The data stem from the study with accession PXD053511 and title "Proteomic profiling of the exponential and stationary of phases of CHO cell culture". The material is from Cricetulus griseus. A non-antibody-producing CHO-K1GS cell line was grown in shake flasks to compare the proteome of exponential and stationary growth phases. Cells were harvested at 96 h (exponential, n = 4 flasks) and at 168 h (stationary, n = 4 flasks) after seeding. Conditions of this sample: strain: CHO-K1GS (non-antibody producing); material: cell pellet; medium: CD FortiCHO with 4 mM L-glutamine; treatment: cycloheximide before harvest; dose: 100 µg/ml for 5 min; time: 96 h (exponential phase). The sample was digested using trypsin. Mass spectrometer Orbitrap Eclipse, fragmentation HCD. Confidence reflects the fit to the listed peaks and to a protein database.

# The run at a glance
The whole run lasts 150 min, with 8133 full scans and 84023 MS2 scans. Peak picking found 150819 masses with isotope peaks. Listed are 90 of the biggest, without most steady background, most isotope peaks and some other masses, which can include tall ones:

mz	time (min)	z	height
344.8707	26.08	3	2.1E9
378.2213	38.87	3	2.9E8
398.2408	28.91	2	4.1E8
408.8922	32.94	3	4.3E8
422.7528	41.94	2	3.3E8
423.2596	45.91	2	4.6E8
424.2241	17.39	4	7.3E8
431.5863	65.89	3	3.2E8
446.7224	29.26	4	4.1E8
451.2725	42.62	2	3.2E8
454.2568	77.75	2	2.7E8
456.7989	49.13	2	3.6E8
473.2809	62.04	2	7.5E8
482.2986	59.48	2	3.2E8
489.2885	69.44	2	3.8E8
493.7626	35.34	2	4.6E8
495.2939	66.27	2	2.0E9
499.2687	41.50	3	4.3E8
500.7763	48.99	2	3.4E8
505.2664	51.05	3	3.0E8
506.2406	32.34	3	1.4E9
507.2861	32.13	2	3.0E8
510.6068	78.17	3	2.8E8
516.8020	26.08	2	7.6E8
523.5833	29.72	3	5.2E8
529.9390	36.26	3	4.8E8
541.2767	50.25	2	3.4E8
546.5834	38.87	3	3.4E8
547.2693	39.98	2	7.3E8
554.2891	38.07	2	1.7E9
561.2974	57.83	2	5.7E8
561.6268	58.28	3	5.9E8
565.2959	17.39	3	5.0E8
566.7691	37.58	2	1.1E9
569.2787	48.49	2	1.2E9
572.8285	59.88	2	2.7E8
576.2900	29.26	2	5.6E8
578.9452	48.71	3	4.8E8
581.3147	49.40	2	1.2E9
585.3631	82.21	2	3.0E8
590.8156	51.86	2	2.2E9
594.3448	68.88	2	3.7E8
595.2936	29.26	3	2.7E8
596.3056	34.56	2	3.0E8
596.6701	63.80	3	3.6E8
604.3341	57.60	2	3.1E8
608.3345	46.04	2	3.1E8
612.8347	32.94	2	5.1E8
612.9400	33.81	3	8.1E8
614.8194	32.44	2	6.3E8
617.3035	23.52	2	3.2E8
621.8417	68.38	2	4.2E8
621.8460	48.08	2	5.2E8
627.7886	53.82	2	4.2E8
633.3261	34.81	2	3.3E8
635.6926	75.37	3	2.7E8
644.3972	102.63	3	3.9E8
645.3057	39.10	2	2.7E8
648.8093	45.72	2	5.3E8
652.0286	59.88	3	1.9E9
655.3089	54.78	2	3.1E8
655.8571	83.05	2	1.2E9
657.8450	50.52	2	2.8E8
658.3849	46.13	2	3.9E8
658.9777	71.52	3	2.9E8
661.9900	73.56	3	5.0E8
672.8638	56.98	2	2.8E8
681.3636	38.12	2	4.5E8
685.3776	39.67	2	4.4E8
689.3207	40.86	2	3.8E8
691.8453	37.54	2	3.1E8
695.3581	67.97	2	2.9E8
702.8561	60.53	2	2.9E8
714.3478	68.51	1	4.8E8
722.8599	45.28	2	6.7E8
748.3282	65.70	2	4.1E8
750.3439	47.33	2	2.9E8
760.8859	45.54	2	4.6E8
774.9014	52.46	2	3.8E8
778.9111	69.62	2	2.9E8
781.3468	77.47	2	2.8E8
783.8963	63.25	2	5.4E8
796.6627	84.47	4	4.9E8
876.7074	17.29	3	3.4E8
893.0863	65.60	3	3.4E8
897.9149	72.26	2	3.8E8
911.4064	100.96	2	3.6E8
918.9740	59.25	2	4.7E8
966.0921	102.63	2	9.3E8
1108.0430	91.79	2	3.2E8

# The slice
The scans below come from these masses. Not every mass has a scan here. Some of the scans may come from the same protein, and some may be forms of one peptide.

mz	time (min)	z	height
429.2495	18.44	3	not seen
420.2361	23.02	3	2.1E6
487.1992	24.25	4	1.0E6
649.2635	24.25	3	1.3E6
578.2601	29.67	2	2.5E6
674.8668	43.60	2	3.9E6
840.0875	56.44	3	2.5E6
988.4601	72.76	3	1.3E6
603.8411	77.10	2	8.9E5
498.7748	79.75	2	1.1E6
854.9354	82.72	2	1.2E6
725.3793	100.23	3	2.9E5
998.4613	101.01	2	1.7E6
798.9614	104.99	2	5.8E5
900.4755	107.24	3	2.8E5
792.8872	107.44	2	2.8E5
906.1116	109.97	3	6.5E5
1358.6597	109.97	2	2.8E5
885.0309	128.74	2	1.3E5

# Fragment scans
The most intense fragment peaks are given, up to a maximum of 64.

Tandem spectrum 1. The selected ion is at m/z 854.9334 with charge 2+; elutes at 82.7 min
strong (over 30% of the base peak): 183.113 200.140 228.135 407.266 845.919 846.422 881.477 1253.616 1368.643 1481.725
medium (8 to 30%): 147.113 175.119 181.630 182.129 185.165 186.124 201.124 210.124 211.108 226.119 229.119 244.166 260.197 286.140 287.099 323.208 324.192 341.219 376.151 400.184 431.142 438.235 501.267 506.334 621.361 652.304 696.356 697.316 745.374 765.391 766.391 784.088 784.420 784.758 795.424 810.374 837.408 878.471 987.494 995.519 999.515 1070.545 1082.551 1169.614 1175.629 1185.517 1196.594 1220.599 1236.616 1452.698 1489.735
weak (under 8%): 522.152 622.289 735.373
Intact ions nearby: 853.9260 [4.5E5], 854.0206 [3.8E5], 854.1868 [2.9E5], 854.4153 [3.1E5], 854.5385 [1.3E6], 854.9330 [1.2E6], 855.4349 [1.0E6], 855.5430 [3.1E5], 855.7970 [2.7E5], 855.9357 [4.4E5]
Fragment ions: 147.113 is y1 | 260.197 is y2 | 407.266 is y3 | 506.334 is y4 | 621.361 is y5 | 784.420 is y6 | 881.477 is y7 | 995.519 is y8 | 1082.551 is y9 | 1196.594 is y10 | 1253.616 is y11 | 1368.643 is y12 | 1481.725 is y13 | 228.135 is b2 | 341.219 is b3 | 210.124 is b2-H2O | 211.108 is b2-NH3 | 323.208 is b3-H2O | 324.192 is b3-NH3 | 438.235 is b4-H2O | 697.316 is b7-NH3 | 810.374 is b8-H2O | 1185.517 is b11-H2O | 200.140 is a2 | 845.919 is parent-H2O++ | 846.422 is parent-NH3++ | 201.124 is int. LD-CO | 229.119 is int. LD | 286.140 is int. LDG | 287.099 is int. DGN | 376.151 is int. PYD | 400.184 is int. LDGN | 622.289 is int. PYDVF | 735.373 is int. PYDVFL
Best hit: QVLDGNSNPYDVFLK, probability 0.99
Source protein: Discoidin domain-containing receptor 2 (Ddr2, G3HQK4)

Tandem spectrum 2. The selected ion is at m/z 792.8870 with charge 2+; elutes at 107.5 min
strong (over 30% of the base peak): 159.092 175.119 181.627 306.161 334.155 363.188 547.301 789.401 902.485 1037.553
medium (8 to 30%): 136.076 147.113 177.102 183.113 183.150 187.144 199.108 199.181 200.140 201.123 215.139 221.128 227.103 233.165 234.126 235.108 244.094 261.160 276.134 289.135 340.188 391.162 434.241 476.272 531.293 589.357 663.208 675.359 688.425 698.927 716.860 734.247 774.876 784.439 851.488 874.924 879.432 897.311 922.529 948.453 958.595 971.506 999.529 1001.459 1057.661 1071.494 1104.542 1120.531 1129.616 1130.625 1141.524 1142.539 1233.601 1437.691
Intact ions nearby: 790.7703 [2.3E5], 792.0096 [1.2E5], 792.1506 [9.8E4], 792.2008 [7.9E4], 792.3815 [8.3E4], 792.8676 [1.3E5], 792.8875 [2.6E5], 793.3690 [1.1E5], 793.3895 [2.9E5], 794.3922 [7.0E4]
Fragment ions: none made
Best hit: unknown

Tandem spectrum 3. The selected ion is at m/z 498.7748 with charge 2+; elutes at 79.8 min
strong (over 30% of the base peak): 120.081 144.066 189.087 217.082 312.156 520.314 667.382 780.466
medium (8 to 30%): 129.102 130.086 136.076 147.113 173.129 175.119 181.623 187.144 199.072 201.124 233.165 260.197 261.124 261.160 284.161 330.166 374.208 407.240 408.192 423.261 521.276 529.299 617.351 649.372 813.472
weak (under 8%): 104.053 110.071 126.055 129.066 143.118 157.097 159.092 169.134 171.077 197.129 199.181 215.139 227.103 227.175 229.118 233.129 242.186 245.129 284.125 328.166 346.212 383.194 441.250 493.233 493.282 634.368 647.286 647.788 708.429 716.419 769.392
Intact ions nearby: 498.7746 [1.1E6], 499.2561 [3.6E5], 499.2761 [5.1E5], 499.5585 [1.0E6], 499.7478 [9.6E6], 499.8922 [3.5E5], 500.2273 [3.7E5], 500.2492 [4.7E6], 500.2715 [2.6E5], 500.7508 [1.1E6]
Fragment ions: 147.113 is y1 | 260.197 is y2 | 423.261 is y3 | 520.314 is y4 | 667.382 is y5 | 780.466 is y6 | 217.082 is b2 | 330.166 is b3 | 129.102 is y1-H2O | 130.086 is y1-NH3 | 242.186 is y2-H2O | 199.072 is b2-H2O | 312.156 is b3-H2O | 189.087 is a2 | 187.144 is int. TL-CO | 197.129 is int. TL-H2O | 215.139 is int. TL | 233.129 is int. PY-CO | 233.165 is int. LF-CO | 245.129 is int. FP | 261.124 is int. PY | 261.160 is int. LF | 374.208 is int. PYI | 408.192 is int. FPY | 521.276 is int. LFPY | 120.081 is F immonium | 136.076 is Y immonium
Best hit: DTLFPYIK, probability 0.99
Source protein: Enolase-phosphatase E1 (Enoph1, A0A9J7KBK7)

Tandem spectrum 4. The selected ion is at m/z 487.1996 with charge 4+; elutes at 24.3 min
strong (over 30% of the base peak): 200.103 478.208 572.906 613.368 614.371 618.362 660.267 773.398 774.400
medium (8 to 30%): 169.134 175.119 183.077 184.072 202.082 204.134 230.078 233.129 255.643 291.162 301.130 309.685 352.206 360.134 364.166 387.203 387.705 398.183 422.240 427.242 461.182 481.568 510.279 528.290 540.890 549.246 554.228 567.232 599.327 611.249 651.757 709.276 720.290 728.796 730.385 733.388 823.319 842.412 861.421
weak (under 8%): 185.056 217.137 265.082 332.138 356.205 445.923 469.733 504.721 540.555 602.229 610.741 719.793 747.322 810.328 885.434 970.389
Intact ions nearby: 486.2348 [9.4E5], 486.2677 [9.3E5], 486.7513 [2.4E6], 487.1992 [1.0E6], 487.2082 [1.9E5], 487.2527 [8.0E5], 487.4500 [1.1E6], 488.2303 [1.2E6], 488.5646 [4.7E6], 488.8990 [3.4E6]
Fragment ions: 204.134 is y2 | 364.166 is y3 | 478.208 is y4 | 549.246 is y5 | 709.276 is y6 | 823.319 is y7 | 970.389 is y8 | 554.228 is y9++ | 660.267 is y11++ | 728.796 is y12++ | 810.328 is y13++ | 540.555 is y13+++ | 572.906 is y14+++ | 611.249 is y15+++ | 230.078 is b2 | 461.182 is y4-NH3 | 651.757 is y11-NH3++ | 719.793 is y12-H2O++ | 720.290 is y12-NH3++ | 610.741 is b10-NH3++ | 202.082 is a2 | 398.183 is int. PYH | 747.322 is int. PYHPDH | 540.890 is y13+++ isotope
Best hit: NDPYHPDHFNC(cam)ANC(cam)GK, probability 0.99
Source protein: LIM and senescent cell antigen-like-containing domain protein (I79_010647, G3HJ13)

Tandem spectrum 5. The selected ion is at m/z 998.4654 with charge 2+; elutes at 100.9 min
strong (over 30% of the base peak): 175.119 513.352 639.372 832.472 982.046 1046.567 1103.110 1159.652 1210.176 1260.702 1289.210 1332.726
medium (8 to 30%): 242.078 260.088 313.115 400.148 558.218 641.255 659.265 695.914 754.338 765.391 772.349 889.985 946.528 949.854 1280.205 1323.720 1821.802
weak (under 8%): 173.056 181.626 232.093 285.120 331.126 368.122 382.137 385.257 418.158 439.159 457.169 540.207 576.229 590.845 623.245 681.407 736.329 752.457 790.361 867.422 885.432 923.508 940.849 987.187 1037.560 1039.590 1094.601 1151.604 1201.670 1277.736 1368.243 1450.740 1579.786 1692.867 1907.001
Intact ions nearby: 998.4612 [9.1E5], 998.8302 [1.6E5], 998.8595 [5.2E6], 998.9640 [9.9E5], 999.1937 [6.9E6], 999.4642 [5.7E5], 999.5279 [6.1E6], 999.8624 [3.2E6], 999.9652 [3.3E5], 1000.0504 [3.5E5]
Fragment ions: none made
Best hit: no confident match
A peptide near this m/z would explain some peaks: DGSASGTTLLEALDC(cam)ILPPTRPTDKPLR, 3+, precursor 998.86. Ions: 173.056 is b2 | 175.119 is y1 | 260.088 is b3 | 331.126 is b4 | 385.257 is y3 | 418.158 is b5 | 513.352 is y4 | 576.229 is b7 | 790.361 is b9 | 1277.736 is y11

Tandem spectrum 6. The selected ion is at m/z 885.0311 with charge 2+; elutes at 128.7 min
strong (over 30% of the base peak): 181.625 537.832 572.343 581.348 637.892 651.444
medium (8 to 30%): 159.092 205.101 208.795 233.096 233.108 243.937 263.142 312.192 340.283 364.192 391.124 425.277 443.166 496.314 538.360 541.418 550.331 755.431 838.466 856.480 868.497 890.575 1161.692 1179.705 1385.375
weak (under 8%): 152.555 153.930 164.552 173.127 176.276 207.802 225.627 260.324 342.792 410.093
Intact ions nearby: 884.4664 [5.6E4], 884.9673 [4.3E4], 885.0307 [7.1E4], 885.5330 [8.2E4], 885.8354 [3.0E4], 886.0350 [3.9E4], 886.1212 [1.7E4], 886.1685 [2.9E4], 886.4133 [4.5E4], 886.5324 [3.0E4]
Fragment ions: 263.142 is y2 | 364.192 is y3 | 312.192 is b3 | 425.277 is b4 | 538.360 is b5 | 651.444 is b6 | 890.575 is b9 | 1179.705 is b12 | 572.343 is y5-H2O | 1161.692 is b12-H2O
Best hit: TPIIIIPAATTSLITML, probability 0.99
Source protein: Parafibromin (Cdc73, A0A8C2N0A2)

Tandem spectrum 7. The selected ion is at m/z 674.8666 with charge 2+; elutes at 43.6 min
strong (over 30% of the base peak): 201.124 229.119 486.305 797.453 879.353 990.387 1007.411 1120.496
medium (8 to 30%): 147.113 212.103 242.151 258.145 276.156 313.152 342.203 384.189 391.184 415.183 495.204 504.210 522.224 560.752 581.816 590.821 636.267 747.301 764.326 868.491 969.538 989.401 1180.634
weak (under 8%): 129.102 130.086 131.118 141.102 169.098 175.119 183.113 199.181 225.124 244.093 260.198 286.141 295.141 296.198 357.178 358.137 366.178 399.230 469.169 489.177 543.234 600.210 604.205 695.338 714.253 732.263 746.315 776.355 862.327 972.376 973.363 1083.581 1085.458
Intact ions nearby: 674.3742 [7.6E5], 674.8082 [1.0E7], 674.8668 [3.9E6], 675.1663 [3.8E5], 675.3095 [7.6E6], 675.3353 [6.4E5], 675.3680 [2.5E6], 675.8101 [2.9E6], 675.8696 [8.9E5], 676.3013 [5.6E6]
Fragment ions: 175.119 is y1 | 486.305 is y4 | 797.453 is y7 | 399.230 is y7++ | 868.491 is y8 | 969.538 is y9 | 1083.581 is y10 | 1180.634 is y11 | 590.821 is y11++ | 169.098 is b2 | 581.816 is y11-H2O++ | 141.102 is a2
Best hit: PAPNTAPVDPTLR, probability 0.99
Source protein: Parafibromin (Cdc73, A0A8C2N0A2)

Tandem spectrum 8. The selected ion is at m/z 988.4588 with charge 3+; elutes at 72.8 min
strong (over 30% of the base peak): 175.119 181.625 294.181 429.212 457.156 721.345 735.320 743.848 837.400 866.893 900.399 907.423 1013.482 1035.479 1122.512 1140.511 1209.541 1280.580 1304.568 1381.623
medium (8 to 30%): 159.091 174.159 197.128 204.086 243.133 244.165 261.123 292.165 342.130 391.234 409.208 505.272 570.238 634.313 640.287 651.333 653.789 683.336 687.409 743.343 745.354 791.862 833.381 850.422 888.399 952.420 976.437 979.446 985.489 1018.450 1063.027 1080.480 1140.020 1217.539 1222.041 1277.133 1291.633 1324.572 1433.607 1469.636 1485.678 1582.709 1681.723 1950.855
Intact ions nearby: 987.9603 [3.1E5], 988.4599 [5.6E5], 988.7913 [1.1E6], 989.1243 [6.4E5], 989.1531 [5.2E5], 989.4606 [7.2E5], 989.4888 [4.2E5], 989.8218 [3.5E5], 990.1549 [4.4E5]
Fragment ions: 175.119 is y1 | 505.272 is y5 | 634.313 is y6 | 721.345 is y7 | 907.423 is y8 | 1035.479 is y9 | 1122.512 is y10 | 1209.541 is y11 | 1280.580 is y12 | 1381.623 is y13 | 1950.855 is y18 | 261.123 is b2 | 900.399 is b9 | 1013.482 is b10 | 1469.636 is b14 | 735.320 is b14++ | 1582.709 is b15 | 791.862 is b15++ | 1018.450 is y9-NH3 | 833.381 is b16-H2O++ | 985.489 is a10 | 342.130 is int. PDE | 457.156 is int. PDED | 570.238 is int. PDEDI | 159.091 is W immonium
Best hit: YPLGMSGGHIPDEDITASSQWSESTAAR, probability 0.99
Source protein: Discoidin domain-containing receptor 2 (Ddr2, G3HQK4)

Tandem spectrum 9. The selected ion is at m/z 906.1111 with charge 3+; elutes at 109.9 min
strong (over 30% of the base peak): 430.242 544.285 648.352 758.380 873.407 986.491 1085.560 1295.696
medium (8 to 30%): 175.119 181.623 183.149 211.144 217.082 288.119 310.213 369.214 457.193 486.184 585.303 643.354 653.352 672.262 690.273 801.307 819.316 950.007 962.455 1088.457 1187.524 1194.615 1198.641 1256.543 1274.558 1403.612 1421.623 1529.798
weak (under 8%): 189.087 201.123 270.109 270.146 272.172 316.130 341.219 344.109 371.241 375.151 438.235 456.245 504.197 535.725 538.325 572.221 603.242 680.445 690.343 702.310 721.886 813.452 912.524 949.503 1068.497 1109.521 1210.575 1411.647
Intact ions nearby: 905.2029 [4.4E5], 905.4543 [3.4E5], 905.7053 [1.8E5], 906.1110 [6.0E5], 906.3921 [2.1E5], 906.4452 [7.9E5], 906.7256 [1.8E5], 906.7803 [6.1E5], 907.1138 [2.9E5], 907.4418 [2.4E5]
Fragment ions: 175.119 is y1 | 430.242 is y4 | 544.285 is y5 | 643.354 is y6 | 758.380 is y7 | 873.407 is y8 | 986.491 is y9 | 1085.560 is y10 | 1198.641 is y11 | 1295.696 is y12 | 648.352 is y12++ | 721.886 is y13++ | 1529.798 is y14 | 949.503 is y18++ | 217.082 is b2 | 288.119 is b3 | 375.151 is b4 | 504.197 is b5 | 690.273 is b6 | 819.316 is b7 | 1088.457 is b10 | 1187.524 is b11 | 1274.558 is b12 | 1421.623 is b13 | 270.109 is b3-H2O | 486.184 is b5-H2O | 672.262 is b6-H2O | 801.307 is b7-H2O | 1256.543 is b12-H2O | 1403.612 is b13-H2O | 189.087 is a2 | 183.149 is int. PL-CO | 211.144 is int. PL | 270.146 is int. PTA | 310.213 is int. PLV | 316.130 is int. EW | 369.214 is int. PTAV | 456.245 is int. PTAVS | 538.325 is int. PLVLD | 653.352 is int. PLVLDD | 950.007 is y18++ isotope
Best hit: SEASEWEPTAVSFPLVLDDVNPSAR, probability 0.99
Source protein: Discoidin domain-containing receptor 2 (Ddr2, G3HQK4)

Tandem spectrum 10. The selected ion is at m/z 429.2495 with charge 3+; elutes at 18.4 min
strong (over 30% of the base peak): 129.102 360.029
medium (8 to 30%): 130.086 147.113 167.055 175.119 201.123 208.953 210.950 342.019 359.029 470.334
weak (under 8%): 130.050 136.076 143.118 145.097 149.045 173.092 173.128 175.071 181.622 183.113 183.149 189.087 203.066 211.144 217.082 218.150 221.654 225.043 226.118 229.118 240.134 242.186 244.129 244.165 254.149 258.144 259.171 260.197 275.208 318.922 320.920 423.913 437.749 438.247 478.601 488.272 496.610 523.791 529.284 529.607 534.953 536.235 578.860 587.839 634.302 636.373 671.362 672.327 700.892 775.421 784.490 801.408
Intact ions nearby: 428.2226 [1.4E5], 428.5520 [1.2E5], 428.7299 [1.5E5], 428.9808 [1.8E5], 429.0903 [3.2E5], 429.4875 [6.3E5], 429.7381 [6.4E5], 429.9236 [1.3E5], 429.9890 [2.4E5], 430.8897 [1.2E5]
Fragment ions: none made
Best hit: no confident match

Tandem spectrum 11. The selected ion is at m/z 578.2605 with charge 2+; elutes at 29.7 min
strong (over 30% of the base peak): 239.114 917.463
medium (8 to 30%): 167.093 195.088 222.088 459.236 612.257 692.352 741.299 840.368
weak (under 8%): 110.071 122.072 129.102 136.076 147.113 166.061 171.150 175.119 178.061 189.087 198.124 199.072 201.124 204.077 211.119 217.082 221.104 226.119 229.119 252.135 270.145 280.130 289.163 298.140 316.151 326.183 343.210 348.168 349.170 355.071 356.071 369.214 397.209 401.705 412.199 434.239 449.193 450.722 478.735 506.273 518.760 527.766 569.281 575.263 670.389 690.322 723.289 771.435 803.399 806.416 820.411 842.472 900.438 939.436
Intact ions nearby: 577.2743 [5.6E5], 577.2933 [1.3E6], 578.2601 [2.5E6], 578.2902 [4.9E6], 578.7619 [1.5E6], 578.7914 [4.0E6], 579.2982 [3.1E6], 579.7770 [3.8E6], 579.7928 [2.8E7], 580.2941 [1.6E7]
Fragment ions: 175.119 is y1 | 289.163 is y2 | 449.193 is y3 | 612.257 is y4 | 741.299 is y5 | 840.368 is y6 | 939.436 is y7 | 217.082 is b2 | 316.151 is b3 | 723.289 is y5-H2O | 199.072 is b2-H2O | 298.140 is b3-H2O | 397.209 is b4-H2O | 189.087 is a2 | 136.076 is Y immonium
Best hit: ESVVEYC(cam)NR, probability 0.99
Source protein: Translocation protein SEC62 (I79_010306, G3HI41)
Likely co-fragmented peptide: THPQWYPAR, 2+, precursor 578.29. Ions: 239.114 is b2 | 343.210 is y3 | 506.273 is y4 | 692.352 is y5 | 820.411 is y6 | 917.463 is y7

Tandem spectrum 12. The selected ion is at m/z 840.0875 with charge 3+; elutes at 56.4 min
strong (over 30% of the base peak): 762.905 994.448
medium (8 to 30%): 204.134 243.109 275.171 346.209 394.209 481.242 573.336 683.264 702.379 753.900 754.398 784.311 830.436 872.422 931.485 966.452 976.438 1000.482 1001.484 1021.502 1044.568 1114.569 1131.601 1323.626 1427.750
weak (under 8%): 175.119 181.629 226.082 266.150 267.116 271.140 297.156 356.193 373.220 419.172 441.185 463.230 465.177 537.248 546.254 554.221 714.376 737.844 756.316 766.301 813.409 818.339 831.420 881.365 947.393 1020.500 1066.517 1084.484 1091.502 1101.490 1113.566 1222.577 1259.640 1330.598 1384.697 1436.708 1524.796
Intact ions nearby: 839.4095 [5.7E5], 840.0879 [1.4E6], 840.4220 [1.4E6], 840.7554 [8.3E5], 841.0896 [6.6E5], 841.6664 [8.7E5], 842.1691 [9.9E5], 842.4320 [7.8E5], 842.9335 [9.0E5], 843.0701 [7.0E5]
Fragment ions: 204.134 is y2 | 275.171 is y3 | 346.209 is y4 | 573.336 is y7 | 702.379 is y8 | 830.436 is y9 | 931.485 is y10 | 1044.568 is y11 | 1131.601 is y12 | 1427.750 is y15 | 714.376 is y15++ | 1524.796 is y16 | 762.905 is y16++ | 554.221 is b5 | 683.264 is b6 | 784.311 is b7 | 881.365 is b8 | 441.185 is b8++ | 994.448 is b9 | 1091.502 is b10 | 546.254 is b10++ | 737.844 is b14++ | 813.409 is y9-NH3 | 1114.569 is y12-NH3 | 753.900 is y16-H2O++ | 754.398 is y16-NH3++ | 766.301 is b7-H2O | 976.438 is b9-H2O | 537.248 is b10-H2O++ | 756.316 is a7 | 966.452 is a9 | 266.150 is int. PPA | 297.156 is int. PAQ | 394.209 is int. PPAQ | 481.242 is int. PPAQS
Best hit: TEGHEETPLPPAQSLTQEGGLAAGK, probability 0.75

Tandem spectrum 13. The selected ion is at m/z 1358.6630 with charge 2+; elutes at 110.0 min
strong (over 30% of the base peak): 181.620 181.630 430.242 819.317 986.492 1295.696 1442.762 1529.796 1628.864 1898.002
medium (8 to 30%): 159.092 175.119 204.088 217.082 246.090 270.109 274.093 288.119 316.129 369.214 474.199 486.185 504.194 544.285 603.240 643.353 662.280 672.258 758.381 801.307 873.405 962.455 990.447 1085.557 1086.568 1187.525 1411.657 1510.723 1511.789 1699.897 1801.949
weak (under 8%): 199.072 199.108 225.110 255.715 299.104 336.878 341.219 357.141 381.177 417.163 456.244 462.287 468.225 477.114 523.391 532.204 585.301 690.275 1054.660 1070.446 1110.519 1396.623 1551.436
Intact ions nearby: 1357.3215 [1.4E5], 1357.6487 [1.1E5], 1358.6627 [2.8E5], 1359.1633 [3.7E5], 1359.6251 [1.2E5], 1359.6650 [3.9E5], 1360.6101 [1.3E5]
The same neutral mass as scan 9, in a different charge state and at about the same time. Recurring here: scan 9's y5, y6, y7, y8, y9, y10, y12 and y14.
Fragment ions: 175.119 is y1 | 430.242 is y4 | 544.285 is y5 | 643.353 is y6 | 758.381 is y7 | 873.405 is y8 | 986.492 is y9 | 1085.557 is y10 | 1295.696 is y12 | 1442.762 is y13 | 1529.796 is y14 | 1628.864 is y15 | 1699.897 is y16 | 1898.002 is y18 | 217.082 is b2 | 288.119 is b3 | 504.194 is b5 | 690.275 is b6 | 819.317 is b7 | 1187.525 is b11 | 1511.789 is y14-H2O | 199.072 is b2-H2O | 270.109 is b3-H2O | 357.141 is b4-H2O | 486.185 is b5-H2O | 672.258 is b6-H2O | 801.307 is b7-H2O | 1070.446 is b10-H2O | 662.280 is a6 | 199.108 is int. PT | 316.129 is int. EW | 369.214 is int. PTAV | 417.163 is int. EASE | 456.244 is int. PTAVS | 474.199 is int. ASEW | 532.204 is int. SEWE | 159.092 is W immonium | 1086.568 is y10 isotope
Best hit: SEASEWEPTAVSFPLVLDDVNPSAR, probability 0.99
Source protein: Discoidin domain-containing receptor 2 (Ddr2, G3HQK4)

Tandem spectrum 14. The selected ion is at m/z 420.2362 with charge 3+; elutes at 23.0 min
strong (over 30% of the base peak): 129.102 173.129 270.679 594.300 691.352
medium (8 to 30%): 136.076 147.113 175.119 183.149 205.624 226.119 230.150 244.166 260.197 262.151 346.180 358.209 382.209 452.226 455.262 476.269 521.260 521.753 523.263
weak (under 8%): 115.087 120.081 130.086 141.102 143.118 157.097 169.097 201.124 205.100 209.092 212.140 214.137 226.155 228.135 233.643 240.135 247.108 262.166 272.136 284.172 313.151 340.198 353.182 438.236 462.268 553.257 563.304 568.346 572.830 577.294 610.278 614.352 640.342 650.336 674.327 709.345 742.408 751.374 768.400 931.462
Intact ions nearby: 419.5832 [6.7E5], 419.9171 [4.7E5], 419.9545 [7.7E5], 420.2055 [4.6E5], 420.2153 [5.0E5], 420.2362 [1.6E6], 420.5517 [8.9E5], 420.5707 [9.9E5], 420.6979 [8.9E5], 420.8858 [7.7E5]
Fragment ions: 175.119 is y1 | 452.226 is y3 | 523.263 is y4 | 594.300 is y5 | 691.352 is y6 | 346.180 is y6++ | 230.150 is b2 | 358.209 is b3 | 455.262 is b4 | 228.135 is b4++ | 568.346 is b5 | 272.136 is y2-NH3 | 674.327 is y6-NH3 | 212.140 is b2-H2O | 340.198 is b3-H2O | 438.236 is b4-NH3 | 141.102 is int. PA-CO | 169.097 is int. PA | 226.119 is int. QP | 240.135 is int. PAA | 136.076 is Y immonium
Best hit: TKQPIPAAYNR, probability 0.99
Source protein: Parafibromin (Cdc73, A0A8C2N0A2)

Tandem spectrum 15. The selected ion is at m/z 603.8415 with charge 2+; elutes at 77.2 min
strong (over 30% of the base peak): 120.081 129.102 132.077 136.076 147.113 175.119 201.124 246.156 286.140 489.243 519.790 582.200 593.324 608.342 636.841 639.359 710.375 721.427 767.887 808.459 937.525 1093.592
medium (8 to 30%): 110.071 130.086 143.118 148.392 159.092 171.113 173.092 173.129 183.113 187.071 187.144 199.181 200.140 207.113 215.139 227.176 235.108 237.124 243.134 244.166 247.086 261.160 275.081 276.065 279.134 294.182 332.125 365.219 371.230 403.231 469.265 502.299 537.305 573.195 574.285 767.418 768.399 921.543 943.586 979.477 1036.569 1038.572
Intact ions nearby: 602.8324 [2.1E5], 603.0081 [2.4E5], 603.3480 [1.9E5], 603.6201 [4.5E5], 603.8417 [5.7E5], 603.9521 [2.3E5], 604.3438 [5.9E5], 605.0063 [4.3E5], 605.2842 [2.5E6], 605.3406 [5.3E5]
Fragment ions: 147.113 is y1 | 294.182 is y2 | 365.219 is y3 | 537.305 is y5 | 608.342 is y6 | 721.427 is y7 | 808.459 is y8 | 921.543 is y9 | 1036.569 is y10 | 1093.592 is y11 | 171.113 is b2 | 286.140 is b3 | 129.102 is y1-H2O | 130.086 is y1-NH3 | 143.118 is a2 | 120.081 is F immonium
Best hit: LGDLSLATAAFK, probability 0.99
Source protein: Gem-associated protein 5 (Gemin5, A0A9J7GHQ5)

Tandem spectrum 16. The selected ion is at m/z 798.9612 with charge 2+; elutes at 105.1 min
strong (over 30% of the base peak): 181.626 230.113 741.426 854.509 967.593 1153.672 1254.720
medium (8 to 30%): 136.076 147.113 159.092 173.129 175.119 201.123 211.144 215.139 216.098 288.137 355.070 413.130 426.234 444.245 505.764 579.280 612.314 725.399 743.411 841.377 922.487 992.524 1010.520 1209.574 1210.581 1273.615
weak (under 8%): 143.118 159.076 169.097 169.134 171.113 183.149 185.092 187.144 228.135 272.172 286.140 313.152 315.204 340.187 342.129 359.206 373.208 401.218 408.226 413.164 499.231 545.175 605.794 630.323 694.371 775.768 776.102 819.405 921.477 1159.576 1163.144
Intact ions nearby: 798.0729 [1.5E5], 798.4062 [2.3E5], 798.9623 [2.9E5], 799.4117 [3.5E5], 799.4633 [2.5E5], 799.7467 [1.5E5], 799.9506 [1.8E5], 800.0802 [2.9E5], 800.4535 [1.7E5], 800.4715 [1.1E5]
Fragment ions: 175.119 is y1 | 272.172 is y2 | 359.206 is y3 | 741.426 is y7 | 854.509 is y8 | 967.593 is y9 | 1153.672 is y10 | 1254.720 is y11 | 159.076 is b2 | 230.113 is b3 | 444.245 is b5 | 630.323 is b6 | 743.411 is b7 | 426.234 is b5-H2O | 612.314 is b6-H2O | 725.399 is b7-H2O | 183.149 is int. IP-CO | 185.092 is int. SP | 187.144 is int. LT-CO | 211.144 is int. IP | 215.139 is int. LT | 288.137 is int. TW | 373.208 is int. TLAS | 401.218 is int. LTW | 159.092 is W immonium
Best hit: SAALTWLIPTLASPR, probability 0.99
Source protein: GATA zinc finger domain-containing protein 1 (A0A8C2LSR7)

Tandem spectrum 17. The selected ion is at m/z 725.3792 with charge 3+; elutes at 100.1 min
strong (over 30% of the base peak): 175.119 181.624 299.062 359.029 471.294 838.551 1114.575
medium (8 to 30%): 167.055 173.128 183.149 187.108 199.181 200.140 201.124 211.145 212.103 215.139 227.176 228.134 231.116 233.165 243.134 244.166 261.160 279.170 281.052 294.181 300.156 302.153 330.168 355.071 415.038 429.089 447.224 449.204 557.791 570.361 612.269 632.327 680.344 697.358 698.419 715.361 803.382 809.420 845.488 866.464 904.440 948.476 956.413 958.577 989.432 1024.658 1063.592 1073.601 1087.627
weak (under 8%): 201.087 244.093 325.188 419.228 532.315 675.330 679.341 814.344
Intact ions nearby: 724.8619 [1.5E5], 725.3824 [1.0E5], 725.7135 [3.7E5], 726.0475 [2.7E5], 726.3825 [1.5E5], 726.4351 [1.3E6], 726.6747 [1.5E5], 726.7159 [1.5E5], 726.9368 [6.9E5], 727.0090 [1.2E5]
Fragment ions: 471.294 is y4 | 570.361 is y5 | 698.419 is y6 | 845.488 is y7 | 958.577 is y8 | 231.116 is b2 | 302.153 is b3 | 956.413 is b10-H2O
Best hit: VMALGNEDGSIEIFQVPNLK, probability 0.90
Source protein: Gem-associated protein 5 (Gemin5, A0A9J7GHQ5)

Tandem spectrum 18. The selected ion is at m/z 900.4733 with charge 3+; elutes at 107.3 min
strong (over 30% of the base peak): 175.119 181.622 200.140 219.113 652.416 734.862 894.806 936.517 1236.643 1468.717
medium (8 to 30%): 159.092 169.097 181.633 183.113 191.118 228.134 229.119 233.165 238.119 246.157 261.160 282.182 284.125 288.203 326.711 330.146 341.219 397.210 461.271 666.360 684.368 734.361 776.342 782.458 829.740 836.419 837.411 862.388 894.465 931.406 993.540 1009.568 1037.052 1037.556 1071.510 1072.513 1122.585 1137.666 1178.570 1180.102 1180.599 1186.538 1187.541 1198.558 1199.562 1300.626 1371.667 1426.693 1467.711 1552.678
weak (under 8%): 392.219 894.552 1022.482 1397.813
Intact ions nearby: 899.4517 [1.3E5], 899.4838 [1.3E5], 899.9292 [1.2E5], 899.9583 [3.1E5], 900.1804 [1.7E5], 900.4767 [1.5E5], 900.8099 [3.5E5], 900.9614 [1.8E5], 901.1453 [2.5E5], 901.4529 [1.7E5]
Relative to scan 1, this peptide measures about 990.55 Da heavier. Recurring here: that scan's b2 and b3. Moved by the same mass: that scan's y1 to 1137.666 (y10 here), y3 to 1397.813 (y12 here).
Fragment ions: 175.119 is y1 | 246.157 is y2 | 652.416 is y6 | 326.711 is y6++ | 1009.568 is y9 | 1137.666 is y10 | 1397.813 is y12 | 936.517 is y16++ | 993.540 is y17++ | 1037.052 is y18++ | 1122.585 is y20++ | 1180.102 is y21++ | 1236.643 is y22++ | 228.134 is b2 | 341.219 is b3 | 837.411 is b15-NH3++ | 200.140 is a2 | 894.465 is parent-H2O+++ | 894.806 is parent-NH3+++ | 1037.556 is y18++ isotope | 1180.599 is y21++ isotope
Best hit: QVLDGNSNPYDVFLKDLEPPIVAR, probability 0.99
Source protein: Discoidin domain-containing receptor 2 (Ddr2, G3HQK4)

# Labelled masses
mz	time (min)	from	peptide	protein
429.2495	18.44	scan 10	unassigned	-
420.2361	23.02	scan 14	TKQPIPAAYNR	Cdc73
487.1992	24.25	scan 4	NDPYHPDHFNC(cam)ANC(cam)GK	LIM and senescent cell antigen-like-containing domain protein (G3HJ13)
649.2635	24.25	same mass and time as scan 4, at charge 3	NDPYHPDHFNC(cam)ANC(cam)GK	LIM and senescent cell antigen-like-containing domain protein (G3HJ13)
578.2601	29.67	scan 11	ESVVEYC(cam)NR	Translocation protein SEC62 (G3HI41)
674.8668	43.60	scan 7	PAPNTAPVDPTLR	Cdc73
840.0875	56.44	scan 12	TEGHEETPLPPAQSLTQEGGLAAGK (uncertain)	-
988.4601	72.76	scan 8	YPLGMSGGHIPDEDITASSQWSESTAAR	Ddr2
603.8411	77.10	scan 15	LGDLSLATAAFK	Gemin5
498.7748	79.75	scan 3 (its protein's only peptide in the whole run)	DTLFPYIK	Enoph1 (rests on one peptide)
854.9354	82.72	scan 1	QVLDGNSNPYDVFLK	Ddr2
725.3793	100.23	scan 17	VMALGNEDGSIEIFQVPNLK	Gemin5
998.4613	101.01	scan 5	unassigned	-
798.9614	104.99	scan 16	SAALTWLIPTLASPR	GATA zinc finger domain-containing protein 1 (A0A8C2LSR7)
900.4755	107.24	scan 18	QVLDGNSNPYDVFLKDLEPPIVAR	Ddr2
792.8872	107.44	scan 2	unassigned	-
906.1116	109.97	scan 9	SEASEWEPTAVSFPLVLDDVNPSAR	Ddr2
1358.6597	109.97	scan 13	SEASEWEPTAVSFPLVLDDVNPSAR	Ddr2
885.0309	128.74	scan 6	TPIIIIPAATTSLITML	Cdc73

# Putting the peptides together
- Scans 1, 8, 9, 13 and 18: 4 peptides of Discoidin domain-containing receptor 2 (Ddr2, G3HQK4). These scans cover residues 32-59, 139-162 and 308-332 of its 854 residues.
- Scans 6, 7 and 14: 3 peptides of Parafibromin (Cdc73, A0A8C2N0A2). These scans cover residues 269-292 and 359-375 of its 531 residues.
- Scans 15 and 17: 2 peptides of Gem-associated protein 5 (Gemin5, A0A9J7GHQ5). These scans cover residues 550-569 and 1262-1273 of its 1505 residues.